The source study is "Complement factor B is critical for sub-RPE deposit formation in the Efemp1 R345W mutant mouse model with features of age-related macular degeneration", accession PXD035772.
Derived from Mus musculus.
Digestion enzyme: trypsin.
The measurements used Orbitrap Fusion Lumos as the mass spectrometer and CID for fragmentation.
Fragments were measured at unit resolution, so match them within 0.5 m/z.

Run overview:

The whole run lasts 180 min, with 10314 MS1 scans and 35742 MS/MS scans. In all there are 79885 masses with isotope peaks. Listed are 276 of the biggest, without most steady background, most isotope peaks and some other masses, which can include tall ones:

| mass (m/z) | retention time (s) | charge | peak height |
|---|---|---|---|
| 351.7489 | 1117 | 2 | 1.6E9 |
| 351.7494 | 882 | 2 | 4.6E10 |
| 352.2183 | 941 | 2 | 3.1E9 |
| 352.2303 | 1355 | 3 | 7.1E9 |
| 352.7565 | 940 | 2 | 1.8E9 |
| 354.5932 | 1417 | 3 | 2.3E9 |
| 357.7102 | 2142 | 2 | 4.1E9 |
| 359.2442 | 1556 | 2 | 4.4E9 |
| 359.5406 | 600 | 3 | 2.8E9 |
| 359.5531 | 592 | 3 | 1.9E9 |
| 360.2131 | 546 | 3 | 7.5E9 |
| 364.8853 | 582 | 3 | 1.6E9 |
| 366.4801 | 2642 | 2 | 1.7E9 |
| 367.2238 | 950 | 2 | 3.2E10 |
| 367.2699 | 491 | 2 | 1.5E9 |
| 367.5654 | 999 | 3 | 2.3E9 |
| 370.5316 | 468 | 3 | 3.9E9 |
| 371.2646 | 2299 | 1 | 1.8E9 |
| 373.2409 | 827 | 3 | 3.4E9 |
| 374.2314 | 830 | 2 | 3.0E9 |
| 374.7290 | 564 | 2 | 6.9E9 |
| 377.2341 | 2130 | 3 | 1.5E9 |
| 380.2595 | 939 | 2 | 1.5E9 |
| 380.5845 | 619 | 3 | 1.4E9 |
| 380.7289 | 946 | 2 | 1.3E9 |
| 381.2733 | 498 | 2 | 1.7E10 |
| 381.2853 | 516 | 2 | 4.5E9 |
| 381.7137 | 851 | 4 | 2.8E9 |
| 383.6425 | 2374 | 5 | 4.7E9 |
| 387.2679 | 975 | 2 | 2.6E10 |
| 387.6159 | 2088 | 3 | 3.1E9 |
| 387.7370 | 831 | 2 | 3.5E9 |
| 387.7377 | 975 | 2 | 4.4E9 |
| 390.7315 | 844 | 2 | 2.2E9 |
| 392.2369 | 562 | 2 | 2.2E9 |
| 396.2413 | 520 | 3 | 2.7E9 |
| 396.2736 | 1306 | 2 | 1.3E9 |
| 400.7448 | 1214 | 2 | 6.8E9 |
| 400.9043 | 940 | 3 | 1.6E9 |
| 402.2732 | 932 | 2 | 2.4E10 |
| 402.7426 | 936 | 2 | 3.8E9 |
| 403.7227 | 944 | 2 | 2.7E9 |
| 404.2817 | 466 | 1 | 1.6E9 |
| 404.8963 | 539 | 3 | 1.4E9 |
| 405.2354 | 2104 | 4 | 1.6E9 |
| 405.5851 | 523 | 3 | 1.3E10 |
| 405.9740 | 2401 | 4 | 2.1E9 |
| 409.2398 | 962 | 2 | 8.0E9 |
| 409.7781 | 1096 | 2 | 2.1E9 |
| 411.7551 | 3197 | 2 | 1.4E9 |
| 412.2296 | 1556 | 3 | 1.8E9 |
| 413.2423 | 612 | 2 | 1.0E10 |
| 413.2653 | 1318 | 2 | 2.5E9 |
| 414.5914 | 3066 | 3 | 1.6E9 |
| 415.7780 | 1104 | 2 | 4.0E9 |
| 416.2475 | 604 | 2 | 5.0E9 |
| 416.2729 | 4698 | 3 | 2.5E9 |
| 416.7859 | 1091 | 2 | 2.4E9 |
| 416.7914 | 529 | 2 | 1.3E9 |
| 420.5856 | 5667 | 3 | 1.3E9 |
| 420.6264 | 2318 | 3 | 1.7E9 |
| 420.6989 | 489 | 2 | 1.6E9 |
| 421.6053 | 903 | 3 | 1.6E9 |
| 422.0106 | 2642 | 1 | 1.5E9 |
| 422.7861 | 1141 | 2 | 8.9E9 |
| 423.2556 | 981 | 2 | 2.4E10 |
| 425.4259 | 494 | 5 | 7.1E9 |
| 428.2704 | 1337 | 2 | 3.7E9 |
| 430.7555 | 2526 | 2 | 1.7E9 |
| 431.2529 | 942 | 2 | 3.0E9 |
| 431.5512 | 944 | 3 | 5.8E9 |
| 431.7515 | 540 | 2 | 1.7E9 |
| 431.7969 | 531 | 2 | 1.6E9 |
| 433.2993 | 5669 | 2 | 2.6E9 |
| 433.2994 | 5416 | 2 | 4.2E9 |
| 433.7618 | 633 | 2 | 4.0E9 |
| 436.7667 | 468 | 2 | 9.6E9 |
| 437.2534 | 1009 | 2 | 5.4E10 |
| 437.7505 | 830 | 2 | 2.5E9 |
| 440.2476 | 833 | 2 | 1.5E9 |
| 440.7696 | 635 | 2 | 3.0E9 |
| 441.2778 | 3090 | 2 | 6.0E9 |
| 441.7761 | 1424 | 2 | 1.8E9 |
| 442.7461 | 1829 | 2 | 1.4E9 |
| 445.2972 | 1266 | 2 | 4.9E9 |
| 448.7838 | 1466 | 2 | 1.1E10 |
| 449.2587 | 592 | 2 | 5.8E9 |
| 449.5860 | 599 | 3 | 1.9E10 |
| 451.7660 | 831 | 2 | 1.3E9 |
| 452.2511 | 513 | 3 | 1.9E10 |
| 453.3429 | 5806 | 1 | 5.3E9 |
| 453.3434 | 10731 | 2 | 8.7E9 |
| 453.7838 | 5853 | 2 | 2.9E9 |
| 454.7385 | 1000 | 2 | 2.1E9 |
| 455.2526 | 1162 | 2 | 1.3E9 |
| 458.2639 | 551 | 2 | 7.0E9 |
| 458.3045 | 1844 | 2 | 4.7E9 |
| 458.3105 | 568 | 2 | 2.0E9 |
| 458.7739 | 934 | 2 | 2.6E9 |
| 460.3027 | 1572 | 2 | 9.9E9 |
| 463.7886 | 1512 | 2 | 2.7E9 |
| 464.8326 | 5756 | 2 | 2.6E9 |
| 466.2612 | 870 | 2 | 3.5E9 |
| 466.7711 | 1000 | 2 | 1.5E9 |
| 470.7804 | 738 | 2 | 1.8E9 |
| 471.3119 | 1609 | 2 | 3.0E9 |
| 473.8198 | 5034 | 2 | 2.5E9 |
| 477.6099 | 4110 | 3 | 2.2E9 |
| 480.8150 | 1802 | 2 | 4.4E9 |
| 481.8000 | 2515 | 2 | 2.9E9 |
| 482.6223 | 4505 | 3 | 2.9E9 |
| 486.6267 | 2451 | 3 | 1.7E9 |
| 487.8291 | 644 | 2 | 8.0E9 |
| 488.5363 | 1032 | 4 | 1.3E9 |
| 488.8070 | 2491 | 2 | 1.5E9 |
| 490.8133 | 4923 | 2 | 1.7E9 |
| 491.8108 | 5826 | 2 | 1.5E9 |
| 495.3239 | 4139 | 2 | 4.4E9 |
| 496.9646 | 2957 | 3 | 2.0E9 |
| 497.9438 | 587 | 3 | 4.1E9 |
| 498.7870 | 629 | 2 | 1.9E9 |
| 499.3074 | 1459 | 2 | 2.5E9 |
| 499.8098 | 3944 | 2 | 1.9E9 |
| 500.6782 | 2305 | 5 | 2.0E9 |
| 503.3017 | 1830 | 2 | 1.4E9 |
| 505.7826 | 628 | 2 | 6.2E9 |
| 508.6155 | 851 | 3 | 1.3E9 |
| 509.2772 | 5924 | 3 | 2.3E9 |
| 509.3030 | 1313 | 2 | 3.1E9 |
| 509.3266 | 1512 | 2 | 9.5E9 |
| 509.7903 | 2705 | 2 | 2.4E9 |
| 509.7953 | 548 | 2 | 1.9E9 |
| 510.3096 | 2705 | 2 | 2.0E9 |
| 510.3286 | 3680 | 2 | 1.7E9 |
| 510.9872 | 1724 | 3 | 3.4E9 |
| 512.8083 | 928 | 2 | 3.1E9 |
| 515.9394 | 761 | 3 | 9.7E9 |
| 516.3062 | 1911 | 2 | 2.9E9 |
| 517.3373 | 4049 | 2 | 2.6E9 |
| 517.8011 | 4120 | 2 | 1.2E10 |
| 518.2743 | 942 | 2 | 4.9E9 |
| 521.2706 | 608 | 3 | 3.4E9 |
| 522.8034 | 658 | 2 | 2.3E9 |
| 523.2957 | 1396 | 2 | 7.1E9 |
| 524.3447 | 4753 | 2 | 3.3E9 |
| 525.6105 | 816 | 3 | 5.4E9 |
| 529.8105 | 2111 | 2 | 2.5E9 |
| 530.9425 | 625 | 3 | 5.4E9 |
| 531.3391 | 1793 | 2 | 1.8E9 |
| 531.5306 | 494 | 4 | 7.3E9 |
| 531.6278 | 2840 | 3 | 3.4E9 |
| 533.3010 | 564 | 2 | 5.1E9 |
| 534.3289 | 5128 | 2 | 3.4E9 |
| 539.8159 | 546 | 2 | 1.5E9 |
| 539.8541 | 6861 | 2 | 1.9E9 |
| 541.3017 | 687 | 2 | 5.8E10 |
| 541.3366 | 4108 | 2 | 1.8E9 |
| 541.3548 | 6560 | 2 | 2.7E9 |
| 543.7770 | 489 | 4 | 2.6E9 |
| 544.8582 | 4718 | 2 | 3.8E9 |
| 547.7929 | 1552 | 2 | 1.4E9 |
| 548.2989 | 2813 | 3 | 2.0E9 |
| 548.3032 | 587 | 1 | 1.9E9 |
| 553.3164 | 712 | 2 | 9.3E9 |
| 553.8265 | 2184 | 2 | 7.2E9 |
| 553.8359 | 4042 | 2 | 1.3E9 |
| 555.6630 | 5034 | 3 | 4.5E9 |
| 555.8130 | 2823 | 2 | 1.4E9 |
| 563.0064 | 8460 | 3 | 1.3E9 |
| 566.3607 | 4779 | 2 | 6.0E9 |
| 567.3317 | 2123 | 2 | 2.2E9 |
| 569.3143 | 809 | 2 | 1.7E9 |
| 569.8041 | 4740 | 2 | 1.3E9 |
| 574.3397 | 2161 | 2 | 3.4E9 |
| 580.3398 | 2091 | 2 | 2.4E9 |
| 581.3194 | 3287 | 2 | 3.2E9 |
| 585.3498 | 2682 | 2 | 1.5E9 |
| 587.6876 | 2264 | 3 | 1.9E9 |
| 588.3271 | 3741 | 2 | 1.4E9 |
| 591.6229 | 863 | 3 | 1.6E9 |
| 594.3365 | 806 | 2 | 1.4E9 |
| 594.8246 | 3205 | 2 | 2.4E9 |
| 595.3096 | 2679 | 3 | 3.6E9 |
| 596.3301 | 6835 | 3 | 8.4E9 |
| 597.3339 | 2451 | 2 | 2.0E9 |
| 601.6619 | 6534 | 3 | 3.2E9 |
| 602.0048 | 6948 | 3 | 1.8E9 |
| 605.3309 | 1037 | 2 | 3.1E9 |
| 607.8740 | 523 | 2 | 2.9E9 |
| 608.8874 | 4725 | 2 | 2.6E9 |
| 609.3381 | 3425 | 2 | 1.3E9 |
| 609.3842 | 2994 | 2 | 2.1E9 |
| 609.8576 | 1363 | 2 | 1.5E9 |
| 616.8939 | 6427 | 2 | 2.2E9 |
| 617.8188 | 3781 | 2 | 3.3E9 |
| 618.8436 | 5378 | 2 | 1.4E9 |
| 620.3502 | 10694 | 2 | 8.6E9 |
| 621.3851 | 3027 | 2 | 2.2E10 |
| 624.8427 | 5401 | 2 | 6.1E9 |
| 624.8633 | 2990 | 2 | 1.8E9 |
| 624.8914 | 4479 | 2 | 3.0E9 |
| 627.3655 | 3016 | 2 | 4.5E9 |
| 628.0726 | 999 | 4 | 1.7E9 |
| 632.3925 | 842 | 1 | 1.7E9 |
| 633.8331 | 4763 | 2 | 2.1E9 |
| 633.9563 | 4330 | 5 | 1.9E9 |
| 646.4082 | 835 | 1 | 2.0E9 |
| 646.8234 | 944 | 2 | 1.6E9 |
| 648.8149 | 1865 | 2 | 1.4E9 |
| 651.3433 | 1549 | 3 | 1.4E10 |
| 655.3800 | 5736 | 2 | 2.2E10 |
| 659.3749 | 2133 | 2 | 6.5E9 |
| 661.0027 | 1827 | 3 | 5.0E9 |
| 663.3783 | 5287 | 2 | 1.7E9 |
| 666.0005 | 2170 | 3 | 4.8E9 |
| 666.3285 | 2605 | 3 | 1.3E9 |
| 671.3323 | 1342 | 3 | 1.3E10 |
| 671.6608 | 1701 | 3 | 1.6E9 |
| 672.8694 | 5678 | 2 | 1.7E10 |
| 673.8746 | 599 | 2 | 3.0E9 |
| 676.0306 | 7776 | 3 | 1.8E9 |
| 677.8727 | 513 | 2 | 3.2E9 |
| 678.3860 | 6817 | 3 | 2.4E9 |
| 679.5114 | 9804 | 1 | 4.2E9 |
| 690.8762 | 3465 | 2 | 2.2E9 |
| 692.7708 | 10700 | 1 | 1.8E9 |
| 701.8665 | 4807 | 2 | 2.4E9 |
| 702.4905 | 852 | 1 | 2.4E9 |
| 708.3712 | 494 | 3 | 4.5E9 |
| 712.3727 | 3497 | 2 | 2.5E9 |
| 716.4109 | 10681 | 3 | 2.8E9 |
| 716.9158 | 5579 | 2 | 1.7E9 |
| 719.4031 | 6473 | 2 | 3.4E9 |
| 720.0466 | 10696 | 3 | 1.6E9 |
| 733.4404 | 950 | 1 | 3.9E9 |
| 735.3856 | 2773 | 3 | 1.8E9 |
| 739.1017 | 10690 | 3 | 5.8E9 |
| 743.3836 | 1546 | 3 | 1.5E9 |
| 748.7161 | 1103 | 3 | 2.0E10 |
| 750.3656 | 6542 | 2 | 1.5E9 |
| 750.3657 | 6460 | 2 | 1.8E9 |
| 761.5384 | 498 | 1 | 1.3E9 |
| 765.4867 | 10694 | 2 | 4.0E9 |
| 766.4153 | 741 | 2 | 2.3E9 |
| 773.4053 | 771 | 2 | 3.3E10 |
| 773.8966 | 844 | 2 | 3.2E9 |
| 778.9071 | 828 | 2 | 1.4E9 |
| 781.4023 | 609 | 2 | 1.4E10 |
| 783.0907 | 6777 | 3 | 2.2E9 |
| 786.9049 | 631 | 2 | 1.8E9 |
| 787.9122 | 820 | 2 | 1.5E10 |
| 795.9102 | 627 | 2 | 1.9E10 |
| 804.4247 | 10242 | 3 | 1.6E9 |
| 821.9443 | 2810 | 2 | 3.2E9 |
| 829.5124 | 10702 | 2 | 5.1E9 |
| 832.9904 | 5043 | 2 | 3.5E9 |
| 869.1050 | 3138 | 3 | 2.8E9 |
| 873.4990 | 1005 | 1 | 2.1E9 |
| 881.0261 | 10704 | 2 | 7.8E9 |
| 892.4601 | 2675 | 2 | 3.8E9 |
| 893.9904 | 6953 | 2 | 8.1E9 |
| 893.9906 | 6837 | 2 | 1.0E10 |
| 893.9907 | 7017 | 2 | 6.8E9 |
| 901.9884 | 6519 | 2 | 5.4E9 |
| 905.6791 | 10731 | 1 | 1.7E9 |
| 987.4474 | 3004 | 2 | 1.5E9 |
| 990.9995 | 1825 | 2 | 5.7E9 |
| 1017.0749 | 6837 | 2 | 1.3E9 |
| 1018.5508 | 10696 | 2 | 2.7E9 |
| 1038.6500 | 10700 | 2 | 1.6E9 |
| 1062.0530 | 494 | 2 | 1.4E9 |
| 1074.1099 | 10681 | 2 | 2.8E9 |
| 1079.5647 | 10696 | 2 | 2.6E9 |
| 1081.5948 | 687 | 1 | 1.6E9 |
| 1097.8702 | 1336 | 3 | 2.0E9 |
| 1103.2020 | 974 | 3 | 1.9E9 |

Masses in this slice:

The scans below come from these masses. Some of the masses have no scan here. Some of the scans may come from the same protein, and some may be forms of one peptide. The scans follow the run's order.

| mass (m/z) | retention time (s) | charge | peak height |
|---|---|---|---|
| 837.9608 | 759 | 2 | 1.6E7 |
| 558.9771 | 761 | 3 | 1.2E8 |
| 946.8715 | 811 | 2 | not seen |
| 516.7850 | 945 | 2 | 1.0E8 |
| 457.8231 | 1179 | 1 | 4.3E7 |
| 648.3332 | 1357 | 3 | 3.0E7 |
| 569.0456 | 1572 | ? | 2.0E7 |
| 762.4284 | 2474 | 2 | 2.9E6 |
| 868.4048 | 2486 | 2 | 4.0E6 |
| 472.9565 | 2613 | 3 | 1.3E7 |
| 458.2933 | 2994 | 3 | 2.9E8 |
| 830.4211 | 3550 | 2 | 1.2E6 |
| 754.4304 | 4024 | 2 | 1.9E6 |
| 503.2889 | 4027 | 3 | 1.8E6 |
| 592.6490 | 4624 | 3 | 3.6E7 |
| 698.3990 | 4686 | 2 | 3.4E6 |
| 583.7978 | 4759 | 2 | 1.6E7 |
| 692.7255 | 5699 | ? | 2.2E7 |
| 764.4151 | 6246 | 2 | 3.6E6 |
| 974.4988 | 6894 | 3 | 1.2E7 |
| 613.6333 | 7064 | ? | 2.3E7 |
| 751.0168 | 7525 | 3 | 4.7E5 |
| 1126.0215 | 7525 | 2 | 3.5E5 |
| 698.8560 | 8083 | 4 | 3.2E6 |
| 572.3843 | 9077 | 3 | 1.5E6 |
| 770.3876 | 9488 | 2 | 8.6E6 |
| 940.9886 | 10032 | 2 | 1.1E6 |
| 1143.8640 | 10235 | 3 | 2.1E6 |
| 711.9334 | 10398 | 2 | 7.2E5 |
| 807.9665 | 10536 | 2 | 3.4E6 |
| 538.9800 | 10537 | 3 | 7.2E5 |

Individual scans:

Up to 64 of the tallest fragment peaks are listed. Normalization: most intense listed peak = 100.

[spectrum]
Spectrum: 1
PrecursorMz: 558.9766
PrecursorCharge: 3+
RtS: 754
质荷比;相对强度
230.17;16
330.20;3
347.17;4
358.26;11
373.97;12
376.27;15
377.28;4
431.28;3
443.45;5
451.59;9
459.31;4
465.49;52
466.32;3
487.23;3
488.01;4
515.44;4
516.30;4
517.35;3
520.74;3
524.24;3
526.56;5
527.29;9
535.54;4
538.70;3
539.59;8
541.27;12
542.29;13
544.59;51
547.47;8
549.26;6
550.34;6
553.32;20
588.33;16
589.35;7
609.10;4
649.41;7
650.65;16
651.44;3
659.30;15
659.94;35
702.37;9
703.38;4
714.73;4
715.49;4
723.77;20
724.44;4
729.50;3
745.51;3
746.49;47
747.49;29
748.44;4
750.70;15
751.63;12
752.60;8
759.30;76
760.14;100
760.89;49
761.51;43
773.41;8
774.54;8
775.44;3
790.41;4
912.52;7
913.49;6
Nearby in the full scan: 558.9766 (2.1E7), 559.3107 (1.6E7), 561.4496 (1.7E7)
Peptide: (tmt)-QTENARPSGEK(tmt)
Chance of being right: 99%
Peak assignments: 230.17 (b2²⁺) | 330.20 (a1) | 358.26 (b1) | 373.97 (y5²⁺) | 376.27 (y1) | 377.28 (y1 isotope) | 431.28 (a2) | 451.59 (y6²⁺) | 459.31 (b2) | 465.49 (b6²⁺) | 544.59 (y8²⁺) | 553.32 (prec-H2O³⁺) | 588.33 (b3) | 589.35 (b3 isotope) | 649.41 (y4) | 650.65 (b10²⁺ or y10-H2O²⁺) | 659.30 (y10²⁺) | 702.37 (b4) | 703.38 (b4 isotope) | 746.49 (y5) | 747.49 (y5 isotope) | 773.41 (b5) | 912.52 (b6-NH3)

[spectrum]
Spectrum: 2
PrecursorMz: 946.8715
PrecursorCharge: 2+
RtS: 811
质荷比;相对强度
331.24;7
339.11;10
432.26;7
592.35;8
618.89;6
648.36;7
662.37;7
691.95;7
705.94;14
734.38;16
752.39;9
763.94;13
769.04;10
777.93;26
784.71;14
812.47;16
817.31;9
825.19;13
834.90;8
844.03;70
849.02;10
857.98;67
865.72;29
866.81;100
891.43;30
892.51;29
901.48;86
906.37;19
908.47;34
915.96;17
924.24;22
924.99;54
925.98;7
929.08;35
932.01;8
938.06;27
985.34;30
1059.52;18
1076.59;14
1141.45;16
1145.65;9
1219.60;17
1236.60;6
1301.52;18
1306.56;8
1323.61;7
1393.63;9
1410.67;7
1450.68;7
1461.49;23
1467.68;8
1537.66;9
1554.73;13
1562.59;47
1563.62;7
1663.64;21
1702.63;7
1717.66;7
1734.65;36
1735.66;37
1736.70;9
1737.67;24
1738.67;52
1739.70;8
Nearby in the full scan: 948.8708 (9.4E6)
Peptide: (tmt)-TTC(cam)C(cam)RPAC(cam)SSGSC(cam)C(cam)
Chance of being right: 99%
Peak assignments: 331.24 (b1) | 339.11 (y2) | 432.26 (b2) | 592.35 (b3) | 618.89 (b8²⁺) | 662.37 (b9²⁺) | 705.94 (b10²⁺) | 734.38 (b4-H2O) | 752.39 (b4) | 777.93 (b12²⁺) | 817.31 (y7) | 857.98 (b13²⁺) | 891.43 (b5-NH3) | 908.47 (b5) | 938.06 (prec-H2O²⁺) | 985.34 (y9) | 1059.52 (b7-NH3) | 1076.59 (b7) | 1141.45 (y10) | 1219.60 (b8-NH3) | 1236.60 (b8) | 1301.52 (y11) | 1306.56 (b9-NH3) | 1323.61 (b9) | 1393.63 (b10-NH3) | 1410.67 (b10) | 1450.68 (b11-NH3) | 1461.49 (y12) | 1467.68 (b11) | 1537.66 (b12-NH3) | 1554.73 (b12) | 1562.59 (y13) | 1563.62 (y13 isotope)

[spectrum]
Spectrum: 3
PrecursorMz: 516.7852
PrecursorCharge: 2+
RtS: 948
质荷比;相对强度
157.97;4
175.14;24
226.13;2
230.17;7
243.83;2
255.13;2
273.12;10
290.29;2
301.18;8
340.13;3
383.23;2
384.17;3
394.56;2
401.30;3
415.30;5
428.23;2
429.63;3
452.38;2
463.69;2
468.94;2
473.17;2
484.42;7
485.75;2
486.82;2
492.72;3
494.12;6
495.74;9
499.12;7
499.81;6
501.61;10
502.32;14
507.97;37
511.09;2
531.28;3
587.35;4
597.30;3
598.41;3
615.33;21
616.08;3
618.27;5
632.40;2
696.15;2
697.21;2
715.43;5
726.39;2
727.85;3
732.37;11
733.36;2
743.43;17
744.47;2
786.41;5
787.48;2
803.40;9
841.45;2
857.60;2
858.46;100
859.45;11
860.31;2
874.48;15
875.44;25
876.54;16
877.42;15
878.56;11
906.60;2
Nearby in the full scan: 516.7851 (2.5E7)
Peptide: (tmt)-ANSLQDR
Chance of being right: 99%
Peak assignments: 175.14 (y1) | 273.12 (a1 or y2-NH3) | 301.18 (b1) | 415.30 (b2) | 484.42 (b3-H2O) | 502.32 (b3) | 507.97 (prec-H2O²⁺) | 531.28 (y4) | 587.35 (a4) | 597.30 (b4-H2O) | 615.33 (b4) | 618.27 (y5) | 726.39 (b5-NH3) | 732.37 (y6) | 733.36 (y6 isotope) | 743.43 (b5) | 744.47 (b5 isotope) | 858.46 (b6) | 859.45 (b6 isotope)

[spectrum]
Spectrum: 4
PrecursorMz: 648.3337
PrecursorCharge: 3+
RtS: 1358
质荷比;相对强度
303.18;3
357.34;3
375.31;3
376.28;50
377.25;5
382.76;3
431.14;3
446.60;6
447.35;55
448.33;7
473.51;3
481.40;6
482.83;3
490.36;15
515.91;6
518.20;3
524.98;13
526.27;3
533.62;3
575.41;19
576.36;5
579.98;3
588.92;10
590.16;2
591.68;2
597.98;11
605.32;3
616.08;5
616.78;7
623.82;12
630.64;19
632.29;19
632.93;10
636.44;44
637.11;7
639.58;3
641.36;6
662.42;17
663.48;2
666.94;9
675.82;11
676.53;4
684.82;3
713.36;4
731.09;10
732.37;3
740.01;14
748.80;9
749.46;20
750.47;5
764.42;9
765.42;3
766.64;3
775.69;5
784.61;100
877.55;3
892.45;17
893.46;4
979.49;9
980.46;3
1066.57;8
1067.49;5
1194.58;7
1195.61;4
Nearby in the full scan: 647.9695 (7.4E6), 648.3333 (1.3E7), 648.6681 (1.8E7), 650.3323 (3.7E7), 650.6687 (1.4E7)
Peptide: (tmt)-ENYQQSSQSSQAK(tmt)
Chance of being right: 99%
Peak assignments: 375.31 (y5²⁺) | 376.28 (y1) | 377.25 (y1 isotope) | 447.35 (y2) | 448.33 (y2 isotope) | 482.83 (y7²⁺) | 490.36 (b6²⁺) | 524.98 (b7-H2O²⁺) | 526.27 (y8²⁺) | 575.41 (y3) | 576.36 (y3 isotope) | 588.92 (b8-H2O²⁺) | 597.98 (b8²⁺) | 632.29 (b9-H2O²⁺) | 636.44 (b3) | 641.36 (b9²⁺) | 662.42 (y4) | 663.48 (y4 isotope) | 675.82 (b10-H2O²⁺) | 684.82 (b10²⁺) | 740.01 (b11-H2O²⁺) | 748.80 (b11²⁺) | 749.46 (y5) | 750.47 (y5 isotope) | 764.42 (b4) | 765.42 (b4 isotope) | 784.61 (b12²⁺) | 877.55 (y6) | 892.45 (b5) | 893.46 (b5 isotope) | 979.49 (b6) | 980.46 (b6 isotope) | 1066.57 (b7) | 1067.49 (b7 isotope) | 1194.58 (b8) | 1195.61 (b8 isotope)

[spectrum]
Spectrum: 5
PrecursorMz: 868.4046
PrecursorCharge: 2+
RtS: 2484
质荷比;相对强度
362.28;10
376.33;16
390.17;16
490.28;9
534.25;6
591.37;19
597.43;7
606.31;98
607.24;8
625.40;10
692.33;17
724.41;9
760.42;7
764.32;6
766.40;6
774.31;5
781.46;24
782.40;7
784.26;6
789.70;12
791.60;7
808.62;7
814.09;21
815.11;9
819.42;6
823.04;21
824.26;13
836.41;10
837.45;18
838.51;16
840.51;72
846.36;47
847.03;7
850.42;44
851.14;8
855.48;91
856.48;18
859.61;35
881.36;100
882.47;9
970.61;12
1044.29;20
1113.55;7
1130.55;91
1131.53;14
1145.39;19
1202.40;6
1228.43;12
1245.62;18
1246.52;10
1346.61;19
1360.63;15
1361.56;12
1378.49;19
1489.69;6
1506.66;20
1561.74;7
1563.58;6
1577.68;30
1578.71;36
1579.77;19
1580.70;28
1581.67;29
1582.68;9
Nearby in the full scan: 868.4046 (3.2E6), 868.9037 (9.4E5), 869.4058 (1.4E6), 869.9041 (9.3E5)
Peptide: (tmt)-C(cam)TDC(cam)DYTTNK(tmt)
Chance of being right: 99%
Peak assignments: 362.28 (a1) | 376.33 (y1) | 390.17 (b1) | 490.28 (y2) | 591.37 (y3) | 606.31 (b3) | 607.24 (b3 isotope) | 692.33 (y4) | 766.40 (b4) | 837.45 (y5-H2O) | 855.48 (y5) | 856.48 (y5 isotope) | 859.61 (prec-H2O²⁺) | 881.36 (b5) | 882.47 (b5 isotope) | 970.61 (y6) | 1044.29 (b6) | 1113.55 (y7-NH3) | 1130.55 (y7) | 1131.53 (y7 isotope) | 1145.39 (b7) | 1228.43 (b8-H2O) | 1245.62 (y8) | 1246.52 (b8) | 1346.61 (y9) | 1360.63 (b9) | 1361.56 (b9 isotope)

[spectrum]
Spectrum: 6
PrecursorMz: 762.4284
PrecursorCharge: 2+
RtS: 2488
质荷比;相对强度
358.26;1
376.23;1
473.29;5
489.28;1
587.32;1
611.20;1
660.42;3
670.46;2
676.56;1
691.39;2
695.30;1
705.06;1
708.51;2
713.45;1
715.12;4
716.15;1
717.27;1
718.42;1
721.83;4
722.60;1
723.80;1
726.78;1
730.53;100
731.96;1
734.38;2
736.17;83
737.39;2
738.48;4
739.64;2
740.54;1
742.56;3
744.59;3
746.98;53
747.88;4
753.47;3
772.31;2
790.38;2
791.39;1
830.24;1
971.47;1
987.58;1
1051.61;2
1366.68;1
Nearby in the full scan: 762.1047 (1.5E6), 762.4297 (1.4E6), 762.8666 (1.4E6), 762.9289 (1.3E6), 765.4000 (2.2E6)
Peptide: (tmt)-SATTTVM(ox)NPK(tmt)
Chance of being right: 90%
Peak assignments: 376.23 (y1) | 473.29 (y2) | 587.32 (y3) | 691.39 (b5) | 734.38 (y4) | 753.47 (prec-H2O²⁺)

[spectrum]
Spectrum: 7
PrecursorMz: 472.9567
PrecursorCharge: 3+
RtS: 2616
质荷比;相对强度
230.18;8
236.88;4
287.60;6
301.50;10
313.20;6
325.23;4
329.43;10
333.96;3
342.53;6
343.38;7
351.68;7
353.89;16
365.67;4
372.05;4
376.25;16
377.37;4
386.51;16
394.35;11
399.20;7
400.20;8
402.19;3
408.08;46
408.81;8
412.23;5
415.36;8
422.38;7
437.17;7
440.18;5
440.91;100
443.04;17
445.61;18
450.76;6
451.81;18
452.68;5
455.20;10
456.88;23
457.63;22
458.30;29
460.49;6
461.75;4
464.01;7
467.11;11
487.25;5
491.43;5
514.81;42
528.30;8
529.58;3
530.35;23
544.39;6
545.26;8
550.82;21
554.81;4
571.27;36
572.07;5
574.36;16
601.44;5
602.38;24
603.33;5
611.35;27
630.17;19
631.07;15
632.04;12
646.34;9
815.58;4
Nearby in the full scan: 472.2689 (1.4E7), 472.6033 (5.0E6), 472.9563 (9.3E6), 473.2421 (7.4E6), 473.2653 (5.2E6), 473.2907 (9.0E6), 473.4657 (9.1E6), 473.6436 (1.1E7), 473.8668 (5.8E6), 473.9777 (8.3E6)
Peptide: (tmt)-GADELGLRK(tmt)
Chance of being right: 70%
Competing matches: (tmt)-ARSGLTPEK(tmt) (10%)
Different peptides fit this precursor.
Peak assignments, assuming the first: 376.25 (y1) | 377.37 (y1 isotope) | 408.08 (y5²⁺) | 455.20 (b3-H2O) | 467.11 (prec-H2O³⁺) | 530.35 (y7²⁺) | 602.38 (b4) | 603.33 (b4 isotope) | 815.58 (y5)

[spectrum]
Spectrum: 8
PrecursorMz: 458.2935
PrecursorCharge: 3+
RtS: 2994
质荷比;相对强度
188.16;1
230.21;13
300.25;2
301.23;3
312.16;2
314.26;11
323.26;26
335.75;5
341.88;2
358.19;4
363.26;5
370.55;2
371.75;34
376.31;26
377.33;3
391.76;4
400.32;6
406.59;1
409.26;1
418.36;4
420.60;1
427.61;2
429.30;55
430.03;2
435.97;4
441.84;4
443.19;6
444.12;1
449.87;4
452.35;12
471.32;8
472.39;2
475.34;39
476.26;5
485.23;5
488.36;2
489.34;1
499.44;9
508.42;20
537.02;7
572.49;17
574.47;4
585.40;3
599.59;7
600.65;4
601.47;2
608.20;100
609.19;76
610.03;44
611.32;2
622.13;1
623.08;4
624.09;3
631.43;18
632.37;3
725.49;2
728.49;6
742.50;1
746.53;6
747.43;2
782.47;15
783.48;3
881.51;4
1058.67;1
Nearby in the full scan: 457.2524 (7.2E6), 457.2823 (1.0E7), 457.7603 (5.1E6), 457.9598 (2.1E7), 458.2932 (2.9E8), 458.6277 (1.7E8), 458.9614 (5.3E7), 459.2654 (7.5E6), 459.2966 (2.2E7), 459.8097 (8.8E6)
Peptide: (tmt)-AGIRDGVVK(tmt)
Chance of being right: 99%
Peak assignments: 301.23 (b1) | 314.26 (b4²⁺) | 358.19 (b2) | 371.75 (b5²⁺) | 376.31 (y1) | 377.33 (y1 isotope) | 400.32 (b6²⁺) | 449.87 (b7²⁺) | 471.32 (b3) | 472.39 (b3 isotope) | 475.34 (y2) | 476.26 (y2 isotope) | 499.44 (b8²⁺ or y7-H2O²⁺) | 508.42 (y7²⁺) | 537.02 (y8²⁺) | 574.47 (y3) | 631.43 (y4) | 632.37 (y4 isotope) | 728.49 (y5-H2O) | 742.50 (b5) | 746.53 (y5) | 747.43 (y5 isotope) | 782.47 (b6-NH3) | 783.48 (b6-NH3 isotope) | 881.51 (b7-NH3)

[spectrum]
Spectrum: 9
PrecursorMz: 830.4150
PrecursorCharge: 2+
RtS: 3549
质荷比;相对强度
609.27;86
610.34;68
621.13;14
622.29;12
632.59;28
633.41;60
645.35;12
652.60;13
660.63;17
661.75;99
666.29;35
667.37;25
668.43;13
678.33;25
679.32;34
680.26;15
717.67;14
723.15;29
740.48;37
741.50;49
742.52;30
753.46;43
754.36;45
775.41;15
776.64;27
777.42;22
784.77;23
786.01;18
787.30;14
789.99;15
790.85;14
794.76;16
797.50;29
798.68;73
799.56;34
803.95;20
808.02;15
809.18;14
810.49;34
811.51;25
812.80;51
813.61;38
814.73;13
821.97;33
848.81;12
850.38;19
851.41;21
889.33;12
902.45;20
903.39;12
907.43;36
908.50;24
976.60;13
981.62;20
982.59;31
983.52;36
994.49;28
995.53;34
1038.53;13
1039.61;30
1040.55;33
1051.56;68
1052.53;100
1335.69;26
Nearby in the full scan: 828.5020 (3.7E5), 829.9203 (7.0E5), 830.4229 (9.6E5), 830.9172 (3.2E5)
Peptide: unknown

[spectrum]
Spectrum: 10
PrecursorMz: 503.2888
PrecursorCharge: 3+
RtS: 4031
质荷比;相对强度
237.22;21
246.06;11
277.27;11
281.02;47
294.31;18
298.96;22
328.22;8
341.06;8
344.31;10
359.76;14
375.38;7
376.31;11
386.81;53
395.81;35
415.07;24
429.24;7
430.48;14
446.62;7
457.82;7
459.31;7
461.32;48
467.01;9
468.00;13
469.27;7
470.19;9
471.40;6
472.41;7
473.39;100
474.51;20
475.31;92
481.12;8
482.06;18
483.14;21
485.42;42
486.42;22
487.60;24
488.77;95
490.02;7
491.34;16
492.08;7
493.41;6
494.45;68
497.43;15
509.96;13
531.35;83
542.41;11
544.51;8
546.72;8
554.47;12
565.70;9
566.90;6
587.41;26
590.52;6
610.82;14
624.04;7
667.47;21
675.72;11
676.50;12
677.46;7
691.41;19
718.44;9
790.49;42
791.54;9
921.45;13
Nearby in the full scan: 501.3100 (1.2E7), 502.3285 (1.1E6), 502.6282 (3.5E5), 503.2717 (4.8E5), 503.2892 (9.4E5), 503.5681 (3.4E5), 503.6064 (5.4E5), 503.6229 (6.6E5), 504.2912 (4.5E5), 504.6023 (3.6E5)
Against scan 6, this peptide measures about 16.00 Da lighter. Shared peaks include scan 6's b5, y1, y2 and y3. Moved by the same mass: that scan's y4 to 718.44.
Peptide: (tmt)-SATTTVMNPK(tmt)
Chance of being right: 99%
Peak assignments: 237.22 (y2²⁺) | 294.31 (y3²⁺) | 359.76 (y4²⁺) | 376.31 (y1) | 386.81 (b6-H2O²⁺) | 395.81 (b6²⁺) | 461.32 (a3 or b7²⁺) | 473.39 (y2) | 474.51 (y2 isotope) | 497.43 (prec-H2O³⁺) | 587.41 (y3) | 590.52 (b4) | 691.41 (b5) | 718.44 (y4) | 790.49 (b6) | 791.54 (b6 isotope) | 921.45 (b7)

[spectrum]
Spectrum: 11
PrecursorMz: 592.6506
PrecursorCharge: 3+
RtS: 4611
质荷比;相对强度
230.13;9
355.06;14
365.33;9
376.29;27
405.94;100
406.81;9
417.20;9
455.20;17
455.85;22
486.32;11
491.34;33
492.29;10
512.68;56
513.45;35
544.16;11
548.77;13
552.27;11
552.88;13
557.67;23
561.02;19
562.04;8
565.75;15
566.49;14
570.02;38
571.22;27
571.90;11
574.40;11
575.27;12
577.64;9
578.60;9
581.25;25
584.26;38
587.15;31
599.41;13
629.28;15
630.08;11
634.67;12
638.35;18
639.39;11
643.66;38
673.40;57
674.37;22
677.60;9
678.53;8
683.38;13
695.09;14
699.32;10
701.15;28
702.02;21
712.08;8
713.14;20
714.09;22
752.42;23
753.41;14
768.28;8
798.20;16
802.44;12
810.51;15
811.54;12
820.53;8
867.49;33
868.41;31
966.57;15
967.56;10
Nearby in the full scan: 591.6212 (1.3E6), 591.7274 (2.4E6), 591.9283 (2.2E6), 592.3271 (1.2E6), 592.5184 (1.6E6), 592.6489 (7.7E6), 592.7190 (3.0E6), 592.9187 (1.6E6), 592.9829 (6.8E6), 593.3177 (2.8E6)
Peptide: (tmt)-ENTVHVDNFDK(tmt)
Chance of being right: 99%
Peak assignments: 376.29 (y1) | 405.94 (b5²⁺) | 455.20 (b6²⁺ or b2-H2O) | 491.34 (y2) | 492.29 (y2 isotope) | 512.68 (b7²⁺) | 552.27 (y7²⁺) | 570.02 (b8²⁺) | 574.40 (b3) | 638.35 (y3) | 643.66 (b9²⁺) | 673.40 (b4) | 674.37 (b4 isotope) | 752.42 (y4) | 753.41 (y4 isotope) | 810.51 (b5) | 867.49 (y5) | 966.57 (y6) | 967.56 (y6 isotope)

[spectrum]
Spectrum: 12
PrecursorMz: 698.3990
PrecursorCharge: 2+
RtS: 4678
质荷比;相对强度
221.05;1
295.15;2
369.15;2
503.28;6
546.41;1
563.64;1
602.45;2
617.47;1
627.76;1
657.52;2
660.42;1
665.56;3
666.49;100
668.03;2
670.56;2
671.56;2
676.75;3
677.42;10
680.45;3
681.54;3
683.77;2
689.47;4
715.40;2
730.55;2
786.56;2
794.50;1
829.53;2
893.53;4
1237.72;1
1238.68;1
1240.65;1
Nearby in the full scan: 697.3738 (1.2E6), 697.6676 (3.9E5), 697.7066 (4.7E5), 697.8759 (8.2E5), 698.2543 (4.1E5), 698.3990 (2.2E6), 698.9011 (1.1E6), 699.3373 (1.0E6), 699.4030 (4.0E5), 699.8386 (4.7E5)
Peptide: (tmt)-SADVLAM(ox)SK(tmt)
Chance of being right: 80%
Peak assignments: 503.28 (b3) | 602.45 (b4) | 689.47 (prec-H2O²⁺) | 715.40 (b5) | 893.53 (y6)

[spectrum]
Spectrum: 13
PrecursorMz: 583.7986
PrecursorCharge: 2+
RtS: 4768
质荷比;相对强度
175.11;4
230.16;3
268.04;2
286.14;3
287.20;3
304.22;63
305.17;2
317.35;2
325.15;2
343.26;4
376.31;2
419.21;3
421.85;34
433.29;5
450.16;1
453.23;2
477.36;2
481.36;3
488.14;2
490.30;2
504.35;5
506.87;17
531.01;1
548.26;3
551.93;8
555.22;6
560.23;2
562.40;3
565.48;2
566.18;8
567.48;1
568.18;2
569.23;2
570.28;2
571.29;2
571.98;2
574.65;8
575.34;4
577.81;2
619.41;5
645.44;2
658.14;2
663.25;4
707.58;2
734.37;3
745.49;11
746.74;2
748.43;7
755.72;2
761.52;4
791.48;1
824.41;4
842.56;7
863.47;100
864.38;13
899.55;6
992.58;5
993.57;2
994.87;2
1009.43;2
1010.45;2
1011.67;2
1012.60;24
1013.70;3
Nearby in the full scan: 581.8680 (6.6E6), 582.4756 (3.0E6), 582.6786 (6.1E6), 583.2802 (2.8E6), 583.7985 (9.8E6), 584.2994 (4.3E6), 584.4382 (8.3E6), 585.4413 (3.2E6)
Peptide: (tmt)-LFEEDER
Chance of being right: 99%
Peak assignments: 175.11 (y1) | 286.14 (y2-H2O) | 287.20 (y2-NH3) | 304.22 (y2) | 343.26 (b1) | 419.21 (y3) | 548.26 (y4) | 574.65 (prec-H2O²⁺) | 619.41 (b3) | 748.43 (b4) | 824.41 (y6) | 863.47 (b5) | 864.38 (b5 isotope) | 992.58 (b6) | 993.57 (b6 isotope)

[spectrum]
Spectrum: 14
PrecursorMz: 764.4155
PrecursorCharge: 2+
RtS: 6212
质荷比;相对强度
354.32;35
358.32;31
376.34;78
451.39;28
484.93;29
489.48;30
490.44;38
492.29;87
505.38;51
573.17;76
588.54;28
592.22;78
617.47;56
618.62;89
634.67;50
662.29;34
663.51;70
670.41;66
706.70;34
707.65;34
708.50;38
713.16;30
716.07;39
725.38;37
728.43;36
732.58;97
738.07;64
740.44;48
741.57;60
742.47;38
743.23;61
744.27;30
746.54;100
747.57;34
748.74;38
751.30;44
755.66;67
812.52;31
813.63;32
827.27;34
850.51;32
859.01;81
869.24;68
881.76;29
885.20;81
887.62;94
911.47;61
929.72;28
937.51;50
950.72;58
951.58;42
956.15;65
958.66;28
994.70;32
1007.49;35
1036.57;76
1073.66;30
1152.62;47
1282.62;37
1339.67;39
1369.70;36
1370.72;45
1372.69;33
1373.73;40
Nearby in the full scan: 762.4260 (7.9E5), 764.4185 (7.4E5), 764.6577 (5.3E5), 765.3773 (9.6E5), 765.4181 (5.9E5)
Peptide: (tmt)-FDVSSQQMK(tmt)
Chance of being right: 98%
Peak assignments: 358.32 (y1-H2O) | 376.34 (y1) | 492.29 (b2) | 755.66 (prec-H2O²⁺) | 850.51 (y5) | 937.51 (y6) | 1036.57 (y7) | 1152.62 (b8)

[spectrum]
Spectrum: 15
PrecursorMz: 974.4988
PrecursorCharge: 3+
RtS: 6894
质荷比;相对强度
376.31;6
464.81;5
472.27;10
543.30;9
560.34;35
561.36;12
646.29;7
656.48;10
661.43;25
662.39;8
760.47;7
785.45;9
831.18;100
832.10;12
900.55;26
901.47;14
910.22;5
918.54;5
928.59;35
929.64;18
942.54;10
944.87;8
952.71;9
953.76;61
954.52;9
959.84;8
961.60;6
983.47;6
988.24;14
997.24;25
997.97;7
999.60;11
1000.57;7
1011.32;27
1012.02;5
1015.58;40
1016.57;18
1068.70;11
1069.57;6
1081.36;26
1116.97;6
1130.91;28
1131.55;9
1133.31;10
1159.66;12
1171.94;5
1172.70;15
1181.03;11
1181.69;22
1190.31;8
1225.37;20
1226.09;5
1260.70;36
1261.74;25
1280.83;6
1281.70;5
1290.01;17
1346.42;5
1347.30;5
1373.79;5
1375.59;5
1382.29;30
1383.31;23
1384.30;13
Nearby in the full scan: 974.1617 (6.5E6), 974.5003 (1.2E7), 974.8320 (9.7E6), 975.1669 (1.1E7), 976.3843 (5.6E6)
Peptide: no peptide assigned

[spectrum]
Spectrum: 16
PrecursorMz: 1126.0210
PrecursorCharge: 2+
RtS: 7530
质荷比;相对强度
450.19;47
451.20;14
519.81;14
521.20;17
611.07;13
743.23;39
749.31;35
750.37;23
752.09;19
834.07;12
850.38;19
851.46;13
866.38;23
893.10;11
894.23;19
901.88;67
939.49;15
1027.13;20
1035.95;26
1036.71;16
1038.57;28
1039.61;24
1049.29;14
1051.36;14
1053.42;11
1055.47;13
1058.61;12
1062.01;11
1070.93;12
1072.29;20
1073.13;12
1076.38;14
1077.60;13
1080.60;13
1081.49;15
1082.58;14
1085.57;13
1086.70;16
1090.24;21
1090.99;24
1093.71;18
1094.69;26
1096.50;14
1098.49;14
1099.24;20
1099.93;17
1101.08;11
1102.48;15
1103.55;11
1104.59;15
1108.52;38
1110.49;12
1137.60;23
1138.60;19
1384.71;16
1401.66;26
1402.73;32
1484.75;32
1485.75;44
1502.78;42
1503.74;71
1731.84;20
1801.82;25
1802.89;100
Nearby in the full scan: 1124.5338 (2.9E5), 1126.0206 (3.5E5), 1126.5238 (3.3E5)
Peptide: (tmt)-EC(cam)PEGHVVTYTPMAPGNY
Chance of being right: 90%
Peak assignments: 450.19 (y4) | 451.20 (y4 isotope) | 521.20 (y5) | 749.31 (y7) | 752.09 (b11²⁺) | 850.38 (y8) | 851.46 (y8 isotope) | 901.88 (b14²⁺) | 939.49 (b6) | 1038.57 (b7) | 1096.50 (y10-H2O) | 1137.60 (b8) | 1138.60 (b8 isotope) | 1401.66 (b10) | 1484.75 (b11-H2O) | 1502.78 (b11) | 1801.82 (b14)

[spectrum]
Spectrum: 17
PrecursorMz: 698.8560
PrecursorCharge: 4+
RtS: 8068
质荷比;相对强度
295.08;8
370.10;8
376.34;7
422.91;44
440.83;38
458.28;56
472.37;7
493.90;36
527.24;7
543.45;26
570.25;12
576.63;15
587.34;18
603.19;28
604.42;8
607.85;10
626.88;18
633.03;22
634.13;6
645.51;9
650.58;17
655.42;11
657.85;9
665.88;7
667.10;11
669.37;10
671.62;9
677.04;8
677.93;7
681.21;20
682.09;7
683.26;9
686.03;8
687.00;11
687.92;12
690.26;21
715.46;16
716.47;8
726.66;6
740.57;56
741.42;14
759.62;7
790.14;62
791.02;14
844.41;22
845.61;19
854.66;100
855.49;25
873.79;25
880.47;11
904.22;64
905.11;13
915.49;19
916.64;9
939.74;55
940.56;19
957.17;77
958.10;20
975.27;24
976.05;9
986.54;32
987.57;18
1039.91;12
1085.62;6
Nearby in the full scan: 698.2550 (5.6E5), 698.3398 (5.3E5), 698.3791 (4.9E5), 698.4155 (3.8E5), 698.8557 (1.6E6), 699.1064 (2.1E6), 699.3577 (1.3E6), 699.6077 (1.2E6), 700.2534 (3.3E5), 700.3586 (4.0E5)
Peptide: (tmt)-EIDQEAAVEVSQLRDPQHDLDR
Chance of being right: 99%
Peak assignments: 422.91 (b5²⁺) | 440.83 (y7²⁺) | 458.28 (b6²⁺) | 472.37 (b2) | 493.90 (y12³⁺ or b7²⁺) | 527.24 (y13³⁺) | 587.34 (b3) | 603.19 (y15³⁺) | 626.88 (y16³⁺) | 633.03 (y10²⁺) | 650.58 (y17³⁺) | 655.42 (y5) | 715.46 (b4) | 716.47 (b4 isotope) | 740.57 (y12²⁺) | 790.14 (y13²⁺) | 844.41 (b5) | 854.66 (y14²⁺) | 880.47 (y7) | 904.22 (y15²⁺) | 915.49 (b6) | 916.64 (b6 isotope) | 939.74 (y16²⁺) | 957.17 (b15²⁺) | 975.27 (y17²⁺) | 986.54 (b7) | 987.57 (b7 isotope) | 1039.91 (y18²⁺) | 1085.62 (b8)

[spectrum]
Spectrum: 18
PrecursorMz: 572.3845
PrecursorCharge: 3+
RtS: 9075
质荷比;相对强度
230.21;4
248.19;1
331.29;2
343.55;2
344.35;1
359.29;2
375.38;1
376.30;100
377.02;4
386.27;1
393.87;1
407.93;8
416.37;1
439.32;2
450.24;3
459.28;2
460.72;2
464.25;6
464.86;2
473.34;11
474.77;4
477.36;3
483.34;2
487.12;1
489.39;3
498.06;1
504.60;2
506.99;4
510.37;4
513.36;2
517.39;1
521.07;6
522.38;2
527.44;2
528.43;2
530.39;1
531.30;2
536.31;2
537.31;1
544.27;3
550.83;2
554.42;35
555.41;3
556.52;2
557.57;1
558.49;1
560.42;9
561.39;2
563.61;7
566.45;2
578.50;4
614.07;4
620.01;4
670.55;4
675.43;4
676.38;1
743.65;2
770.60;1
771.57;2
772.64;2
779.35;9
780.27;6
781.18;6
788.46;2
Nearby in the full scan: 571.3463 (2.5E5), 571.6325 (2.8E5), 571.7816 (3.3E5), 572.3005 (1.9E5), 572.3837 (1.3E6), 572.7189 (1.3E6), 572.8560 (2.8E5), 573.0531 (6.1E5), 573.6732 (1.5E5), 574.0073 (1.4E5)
Peptide: (tmt)-K(tmt)VQLIDALK(tmt)
Chance of being right: 99%
Peak assignments: 359.29 (y1-NH3) | 376.30 (y1) | 407.93 (b3²⁺) | 489.39 (y2) | 521.07 (b5²⁺) | 560.42 (y3) | 561.39 (y3 isotope) | 578.50 (b6²⁺) | 614.07 (b7²⁺) | 670.55 (b8²⁺) | 675.43 (y4) | 676.38 (y4 isotope) | 788.46 (y5)

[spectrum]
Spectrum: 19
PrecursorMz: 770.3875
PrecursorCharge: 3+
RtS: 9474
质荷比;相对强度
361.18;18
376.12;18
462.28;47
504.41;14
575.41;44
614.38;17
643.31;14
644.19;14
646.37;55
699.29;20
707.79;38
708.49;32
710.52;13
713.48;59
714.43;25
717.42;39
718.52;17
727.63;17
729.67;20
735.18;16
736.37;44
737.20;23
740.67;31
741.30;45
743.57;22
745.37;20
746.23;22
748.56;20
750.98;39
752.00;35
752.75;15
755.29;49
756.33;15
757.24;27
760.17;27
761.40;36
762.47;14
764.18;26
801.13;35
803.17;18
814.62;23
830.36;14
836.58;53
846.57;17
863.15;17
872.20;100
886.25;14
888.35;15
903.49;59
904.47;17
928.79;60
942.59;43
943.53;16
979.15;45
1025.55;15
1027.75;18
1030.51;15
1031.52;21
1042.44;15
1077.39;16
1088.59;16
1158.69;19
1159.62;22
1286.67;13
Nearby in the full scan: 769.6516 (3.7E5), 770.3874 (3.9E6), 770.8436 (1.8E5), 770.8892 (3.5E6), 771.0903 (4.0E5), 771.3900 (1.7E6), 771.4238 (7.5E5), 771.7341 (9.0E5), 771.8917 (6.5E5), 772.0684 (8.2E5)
Peptide: none found

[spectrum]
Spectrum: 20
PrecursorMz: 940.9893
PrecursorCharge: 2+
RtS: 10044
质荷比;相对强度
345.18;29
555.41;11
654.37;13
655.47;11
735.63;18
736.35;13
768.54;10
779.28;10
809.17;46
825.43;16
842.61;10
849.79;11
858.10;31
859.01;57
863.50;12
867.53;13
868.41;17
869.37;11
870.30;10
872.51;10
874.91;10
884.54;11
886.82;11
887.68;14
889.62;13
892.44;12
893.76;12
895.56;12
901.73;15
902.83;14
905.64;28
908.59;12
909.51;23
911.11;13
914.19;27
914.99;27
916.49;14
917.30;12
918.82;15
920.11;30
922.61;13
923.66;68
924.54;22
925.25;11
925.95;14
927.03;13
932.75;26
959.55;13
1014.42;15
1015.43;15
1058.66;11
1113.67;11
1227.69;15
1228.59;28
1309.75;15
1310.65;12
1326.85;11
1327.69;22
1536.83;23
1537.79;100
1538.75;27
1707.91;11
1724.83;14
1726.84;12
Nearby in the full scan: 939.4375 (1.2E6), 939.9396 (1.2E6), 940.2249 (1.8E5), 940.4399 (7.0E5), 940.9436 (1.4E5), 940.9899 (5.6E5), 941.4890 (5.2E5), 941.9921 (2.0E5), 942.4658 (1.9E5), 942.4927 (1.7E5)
Peptide: (tmt)-DPIVNVW(kyn)YSVNGER
Chance of being right: 35%
Peak assignments: 345.18 (b1) | 555.41 (b3) | 654.37 (b4) | 768.54 (b5) | 867.53 (b6) | 1014.42 (y8) | 1113.67 (y9) | 1227.69 (y10) | 1309.75 (y11-NH3) | 1310.65 (y11-NH3 isotope) | 1326.85 (y11) | 1536.83 (y13)

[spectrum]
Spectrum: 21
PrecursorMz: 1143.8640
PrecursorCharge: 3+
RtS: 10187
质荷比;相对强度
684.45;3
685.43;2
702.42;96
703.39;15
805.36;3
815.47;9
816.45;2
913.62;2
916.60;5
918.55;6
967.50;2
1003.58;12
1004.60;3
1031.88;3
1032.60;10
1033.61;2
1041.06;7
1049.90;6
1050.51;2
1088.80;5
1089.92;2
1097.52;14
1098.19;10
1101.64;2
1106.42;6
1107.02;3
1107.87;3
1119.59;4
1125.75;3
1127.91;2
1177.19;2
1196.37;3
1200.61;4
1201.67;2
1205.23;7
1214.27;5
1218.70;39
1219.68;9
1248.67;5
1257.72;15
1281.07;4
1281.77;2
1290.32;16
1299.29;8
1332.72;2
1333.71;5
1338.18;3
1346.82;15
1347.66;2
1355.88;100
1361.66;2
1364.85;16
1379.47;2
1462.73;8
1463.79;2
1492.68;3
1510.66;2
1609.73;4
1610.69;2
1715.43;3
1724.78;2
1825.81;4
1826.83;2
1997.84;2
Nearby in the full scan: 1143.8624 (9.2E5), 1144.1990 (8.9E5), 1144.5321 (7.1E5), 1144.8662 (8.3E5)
Peptide: (tmt)-TPDDFLNSVDEM(ox)DTGDTISQSTLPSQQSR
Chance of being right: 99%
Peak assignments: 684.45 (y6-H2O) | 702.42 (y6) | 703.39 (y6 isotope) | 805.36 (b5) | 815.47 (y7) | 816.45 (y7 isotope) | 913.62 (b14²⁺) | 916.60 (y8) | 918.55 (b6) | 1003.58 (y9) | 1032.60 (b7) | 1033.61 (b7 isotope) | 1097.52 (b18-H2O²⁺ or y20-H2O²⁺) | 1101.64 (b8-H2O) | 1119.59 (b8) | 1205.23 (b20-H2O²⁺) | 1214.27 (b20²⁺) | 1218.70 (y11 or b9) | 1257.72 (b21²⁺) | 1299.29 (b22-H2O²⁺) | 1333.71 (b10) | 1355.88 (b23-H2O²⁺) | 1364.85 (b23²⁺) | 1462.73 (b11) | 1463.79 (b11 isotope) | 1492.68 (y27-H2O²⁺) | 1609.73 (b12) | 1610.69 (b12 isotope) | 1724.78 (b13) | 1825.81 (b14) | 1826.83 (b14 isotope) | 1997.84 (b16)

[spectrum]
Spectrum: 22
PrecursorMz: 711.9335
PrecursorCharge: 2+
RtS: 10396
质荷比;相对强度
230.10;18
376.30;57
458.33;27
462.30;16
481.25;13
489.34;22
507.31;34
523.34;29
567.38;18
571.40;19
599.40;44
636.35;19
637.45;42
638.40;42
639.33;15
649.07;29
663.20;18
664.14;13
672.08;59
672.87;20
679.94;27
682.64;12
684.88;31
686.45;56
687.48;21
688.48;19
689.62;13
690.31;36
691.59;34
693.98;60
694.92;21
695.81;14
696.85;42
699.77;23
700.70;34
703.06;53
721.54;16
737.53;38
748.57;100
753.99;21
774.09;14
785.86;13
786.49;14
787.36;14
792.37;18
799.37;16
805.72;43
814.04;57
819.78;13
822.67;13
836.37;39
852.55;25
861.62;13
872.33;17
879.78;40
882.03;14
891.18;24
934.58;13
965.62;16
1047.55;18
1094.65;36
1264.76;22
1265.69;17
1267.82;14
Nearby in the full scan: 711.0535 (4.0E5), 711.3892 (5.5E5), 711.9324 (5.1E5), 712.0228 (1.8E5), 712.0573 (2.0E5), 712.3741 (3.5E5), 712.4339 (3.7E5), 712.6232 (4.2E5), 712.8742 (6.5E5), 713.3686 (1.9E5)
Peptide: (tmt)-VEIDTFIK(tmt)
Chance of being right: 99%
Peak assignments: 376.30 (y1) | 458.33 (b2) | 489.34 (y2) | 571.40 (b3) | 636.35 (y3) | 686.45 (b4) | 687.48 (b4 isotope) | 703.06 (prec-H2O²⁺) | 737.53 (y4) | 787.36 (b5) | 852.55 (y5) | 934.58 (b6) | 965.62 (y6) | 1047.55 (b7) | 1094.65 (y7)

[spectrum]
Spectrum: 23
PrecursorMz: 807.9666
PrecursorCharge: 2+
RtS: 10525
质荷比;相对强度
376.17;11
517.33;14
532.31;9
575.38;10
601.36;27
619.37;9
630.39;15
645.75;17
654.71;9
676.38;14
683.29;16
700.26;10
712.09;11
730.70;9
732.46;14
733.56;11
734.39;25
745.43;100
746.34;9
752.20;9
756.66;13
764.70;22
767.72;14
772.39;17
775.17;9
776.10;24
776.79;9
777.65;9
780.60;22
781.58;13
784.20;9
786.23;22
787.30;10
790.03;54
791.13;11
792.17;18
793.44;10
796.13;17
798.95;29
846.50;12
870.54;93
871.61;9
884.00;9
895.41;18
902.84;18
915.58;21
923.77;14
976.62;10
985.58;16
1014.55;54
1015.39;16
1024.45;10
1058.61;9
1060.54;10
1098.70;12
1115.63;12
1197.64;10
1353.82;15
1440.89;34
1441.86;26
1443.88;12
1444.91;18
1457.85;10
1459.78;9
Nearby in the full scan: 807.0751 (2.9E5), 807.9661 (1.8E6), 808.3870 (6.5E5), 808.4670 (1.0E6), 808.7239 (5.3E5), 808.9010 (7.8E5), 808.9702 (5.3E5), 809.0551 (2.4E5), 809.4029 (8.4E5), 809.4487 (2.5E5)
Peptide: (tmt)-TSVLDGIVPIESR
Chance of being right: 99%
Peak assignments: 517.33 (b3) | 601.36 (y5) | 630.39 (b4) | 745.43 (b5) | 746.34 (b5 isotope) | 798.95 (prec-H2O²⁺) | 870.54 (y8) | 871.61 (y8 isotope) | 915.58 (b7) | 985.58 (y9) | 1014.55 (b8) | 1015.39 (b8 isotope) | 1098.70 (y10) | 1197.64 (y11) | 1353.82 (b11) | 1440.89 (b12) | 1441.86 (b12 isotope)

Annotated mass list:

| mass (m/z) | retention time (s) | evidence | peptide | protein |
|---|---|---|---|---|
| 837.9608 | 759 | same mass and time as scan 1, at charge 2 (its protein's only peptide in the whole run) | (tmt)-QTENARPSGEK(tmt) | Lima1 (rests on one peptide) |
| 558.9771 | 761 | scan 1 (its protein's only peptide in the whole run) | (tmt)-QTENARPSGEK(tmt) | Lima1 (rests on one peptide) |
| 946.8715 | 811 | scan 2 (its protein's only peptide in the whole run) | (tmt)-TTC(cam)C(cam)RPAC(cam)SSGSC(cam)C(cam) | Krtap4-22 (or a close relative) (rests on one peptide) |
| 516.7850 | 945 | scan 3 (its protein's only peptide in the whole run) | (tmt)-ANSLQDR | Wasf3 (or a close relative) (rests on one peptide) |
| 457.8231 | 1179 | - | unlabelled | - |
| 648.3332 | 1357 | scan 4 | (tmt)-ENYQQSSQSSQAK(tmt) | Bbs7 |
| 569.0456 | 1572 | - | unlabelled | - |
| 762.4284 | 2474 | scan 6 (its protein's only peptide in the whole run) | (tmt)-SATTTVM(ox)NPK(tmt) | Itgb2 (rests on one peptide) |
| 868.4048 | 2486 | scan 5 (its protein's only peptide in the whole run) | (tmt)-C(cam)TDC(cam)DYTTNK(tmt) | Zfx (rests on one peptide) |
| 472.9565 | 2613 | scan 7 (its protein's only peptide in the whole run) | (tmt)-GADELGLRK(tmt) (uncertain) | Ano8, if the peptide is right (rests on one peptide) |
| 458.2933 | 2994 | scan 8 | (tmt)-AGIRDGVVK(tmt) | Fasn |
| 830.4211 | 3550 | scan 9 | unlabelled | - |
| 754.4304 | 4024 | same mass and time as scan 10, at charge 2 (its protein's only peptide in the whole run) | (tmt)-SATTTVMNPK(tmt) | Itgb2 (rests on one peptide) |
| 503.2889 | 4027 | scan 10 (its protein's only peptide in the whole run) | (tmt)-SATTTVMNPK(tmt) | Itgb2 (rests on one peptide) |
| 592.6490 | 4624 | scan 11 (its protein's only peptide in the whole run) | (tmt)-ENTVHVDNFDK(tmt) | Col6a5 (rests on one peptide) |
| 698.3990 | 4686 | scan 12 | (tmt)-SADVLAM(ox)SK(tmt) (uncertain) | Uqcrfs1, if the peptide is right |
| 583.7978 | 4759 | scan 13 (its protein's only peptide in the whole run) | (tmt)-LFEEDER | Pakap (rests on one peptide) |
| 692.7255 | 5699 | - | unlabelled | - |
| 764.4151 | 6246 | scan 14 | (tmt)-FDVSSQQMK(tmt) | Bbs5 |
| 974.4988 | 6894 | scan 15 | unlabelled | - |
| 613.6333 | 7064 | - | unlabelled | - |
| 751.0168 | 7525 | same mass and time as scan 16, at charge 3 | (tmt)-EC(cam)PEGHVVTYTPMAPGNY | Flnc |
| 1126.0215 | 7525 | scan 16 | (tmt)-EC(cam)PEGHVVTYTPMAPGNY | Flnc |
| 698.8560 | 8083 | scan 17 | (tmt)-EIDQEAAVEVSQLRDPQHDLDR | Uqcrfs1 |
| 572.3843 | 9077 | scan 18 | (tmt)-K(tmt)VQLIDALK(tmt) | Bbs7 |
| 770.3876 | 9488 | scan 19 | unlabelled | - |
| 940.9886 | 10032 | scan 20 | (tmt)-DPIVNVW(kyn)YSVNGER (only a guess) | Eif3i, if the peptide is right |
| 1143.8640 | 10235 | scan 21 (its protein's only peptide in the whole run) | (tmt)-TPDDFLNSVDEM(ox)DTGDTISQSTLPSQQSR | Yap1 (rests on one peptide) |
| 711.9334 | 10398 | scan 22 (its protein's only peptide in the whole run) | (tmt)-VEIDTFIK(tmt) | Usp20 (rests on one peptide) |
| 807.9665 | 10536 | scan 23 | (tmt)-TSVLDGIVPIESR | Ahctf1 |
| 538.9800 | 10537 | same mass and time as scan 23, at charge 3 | (tmt)-TSVLDGIVPIESR | Ahctf1 |

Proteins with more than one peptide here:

- Scans 4 and 18: 2 peptides of BBSome complex member BBS7 (Bbs7, Q8K2G4). These scans cover residues 361-373 and 622-630 of its 715 residues.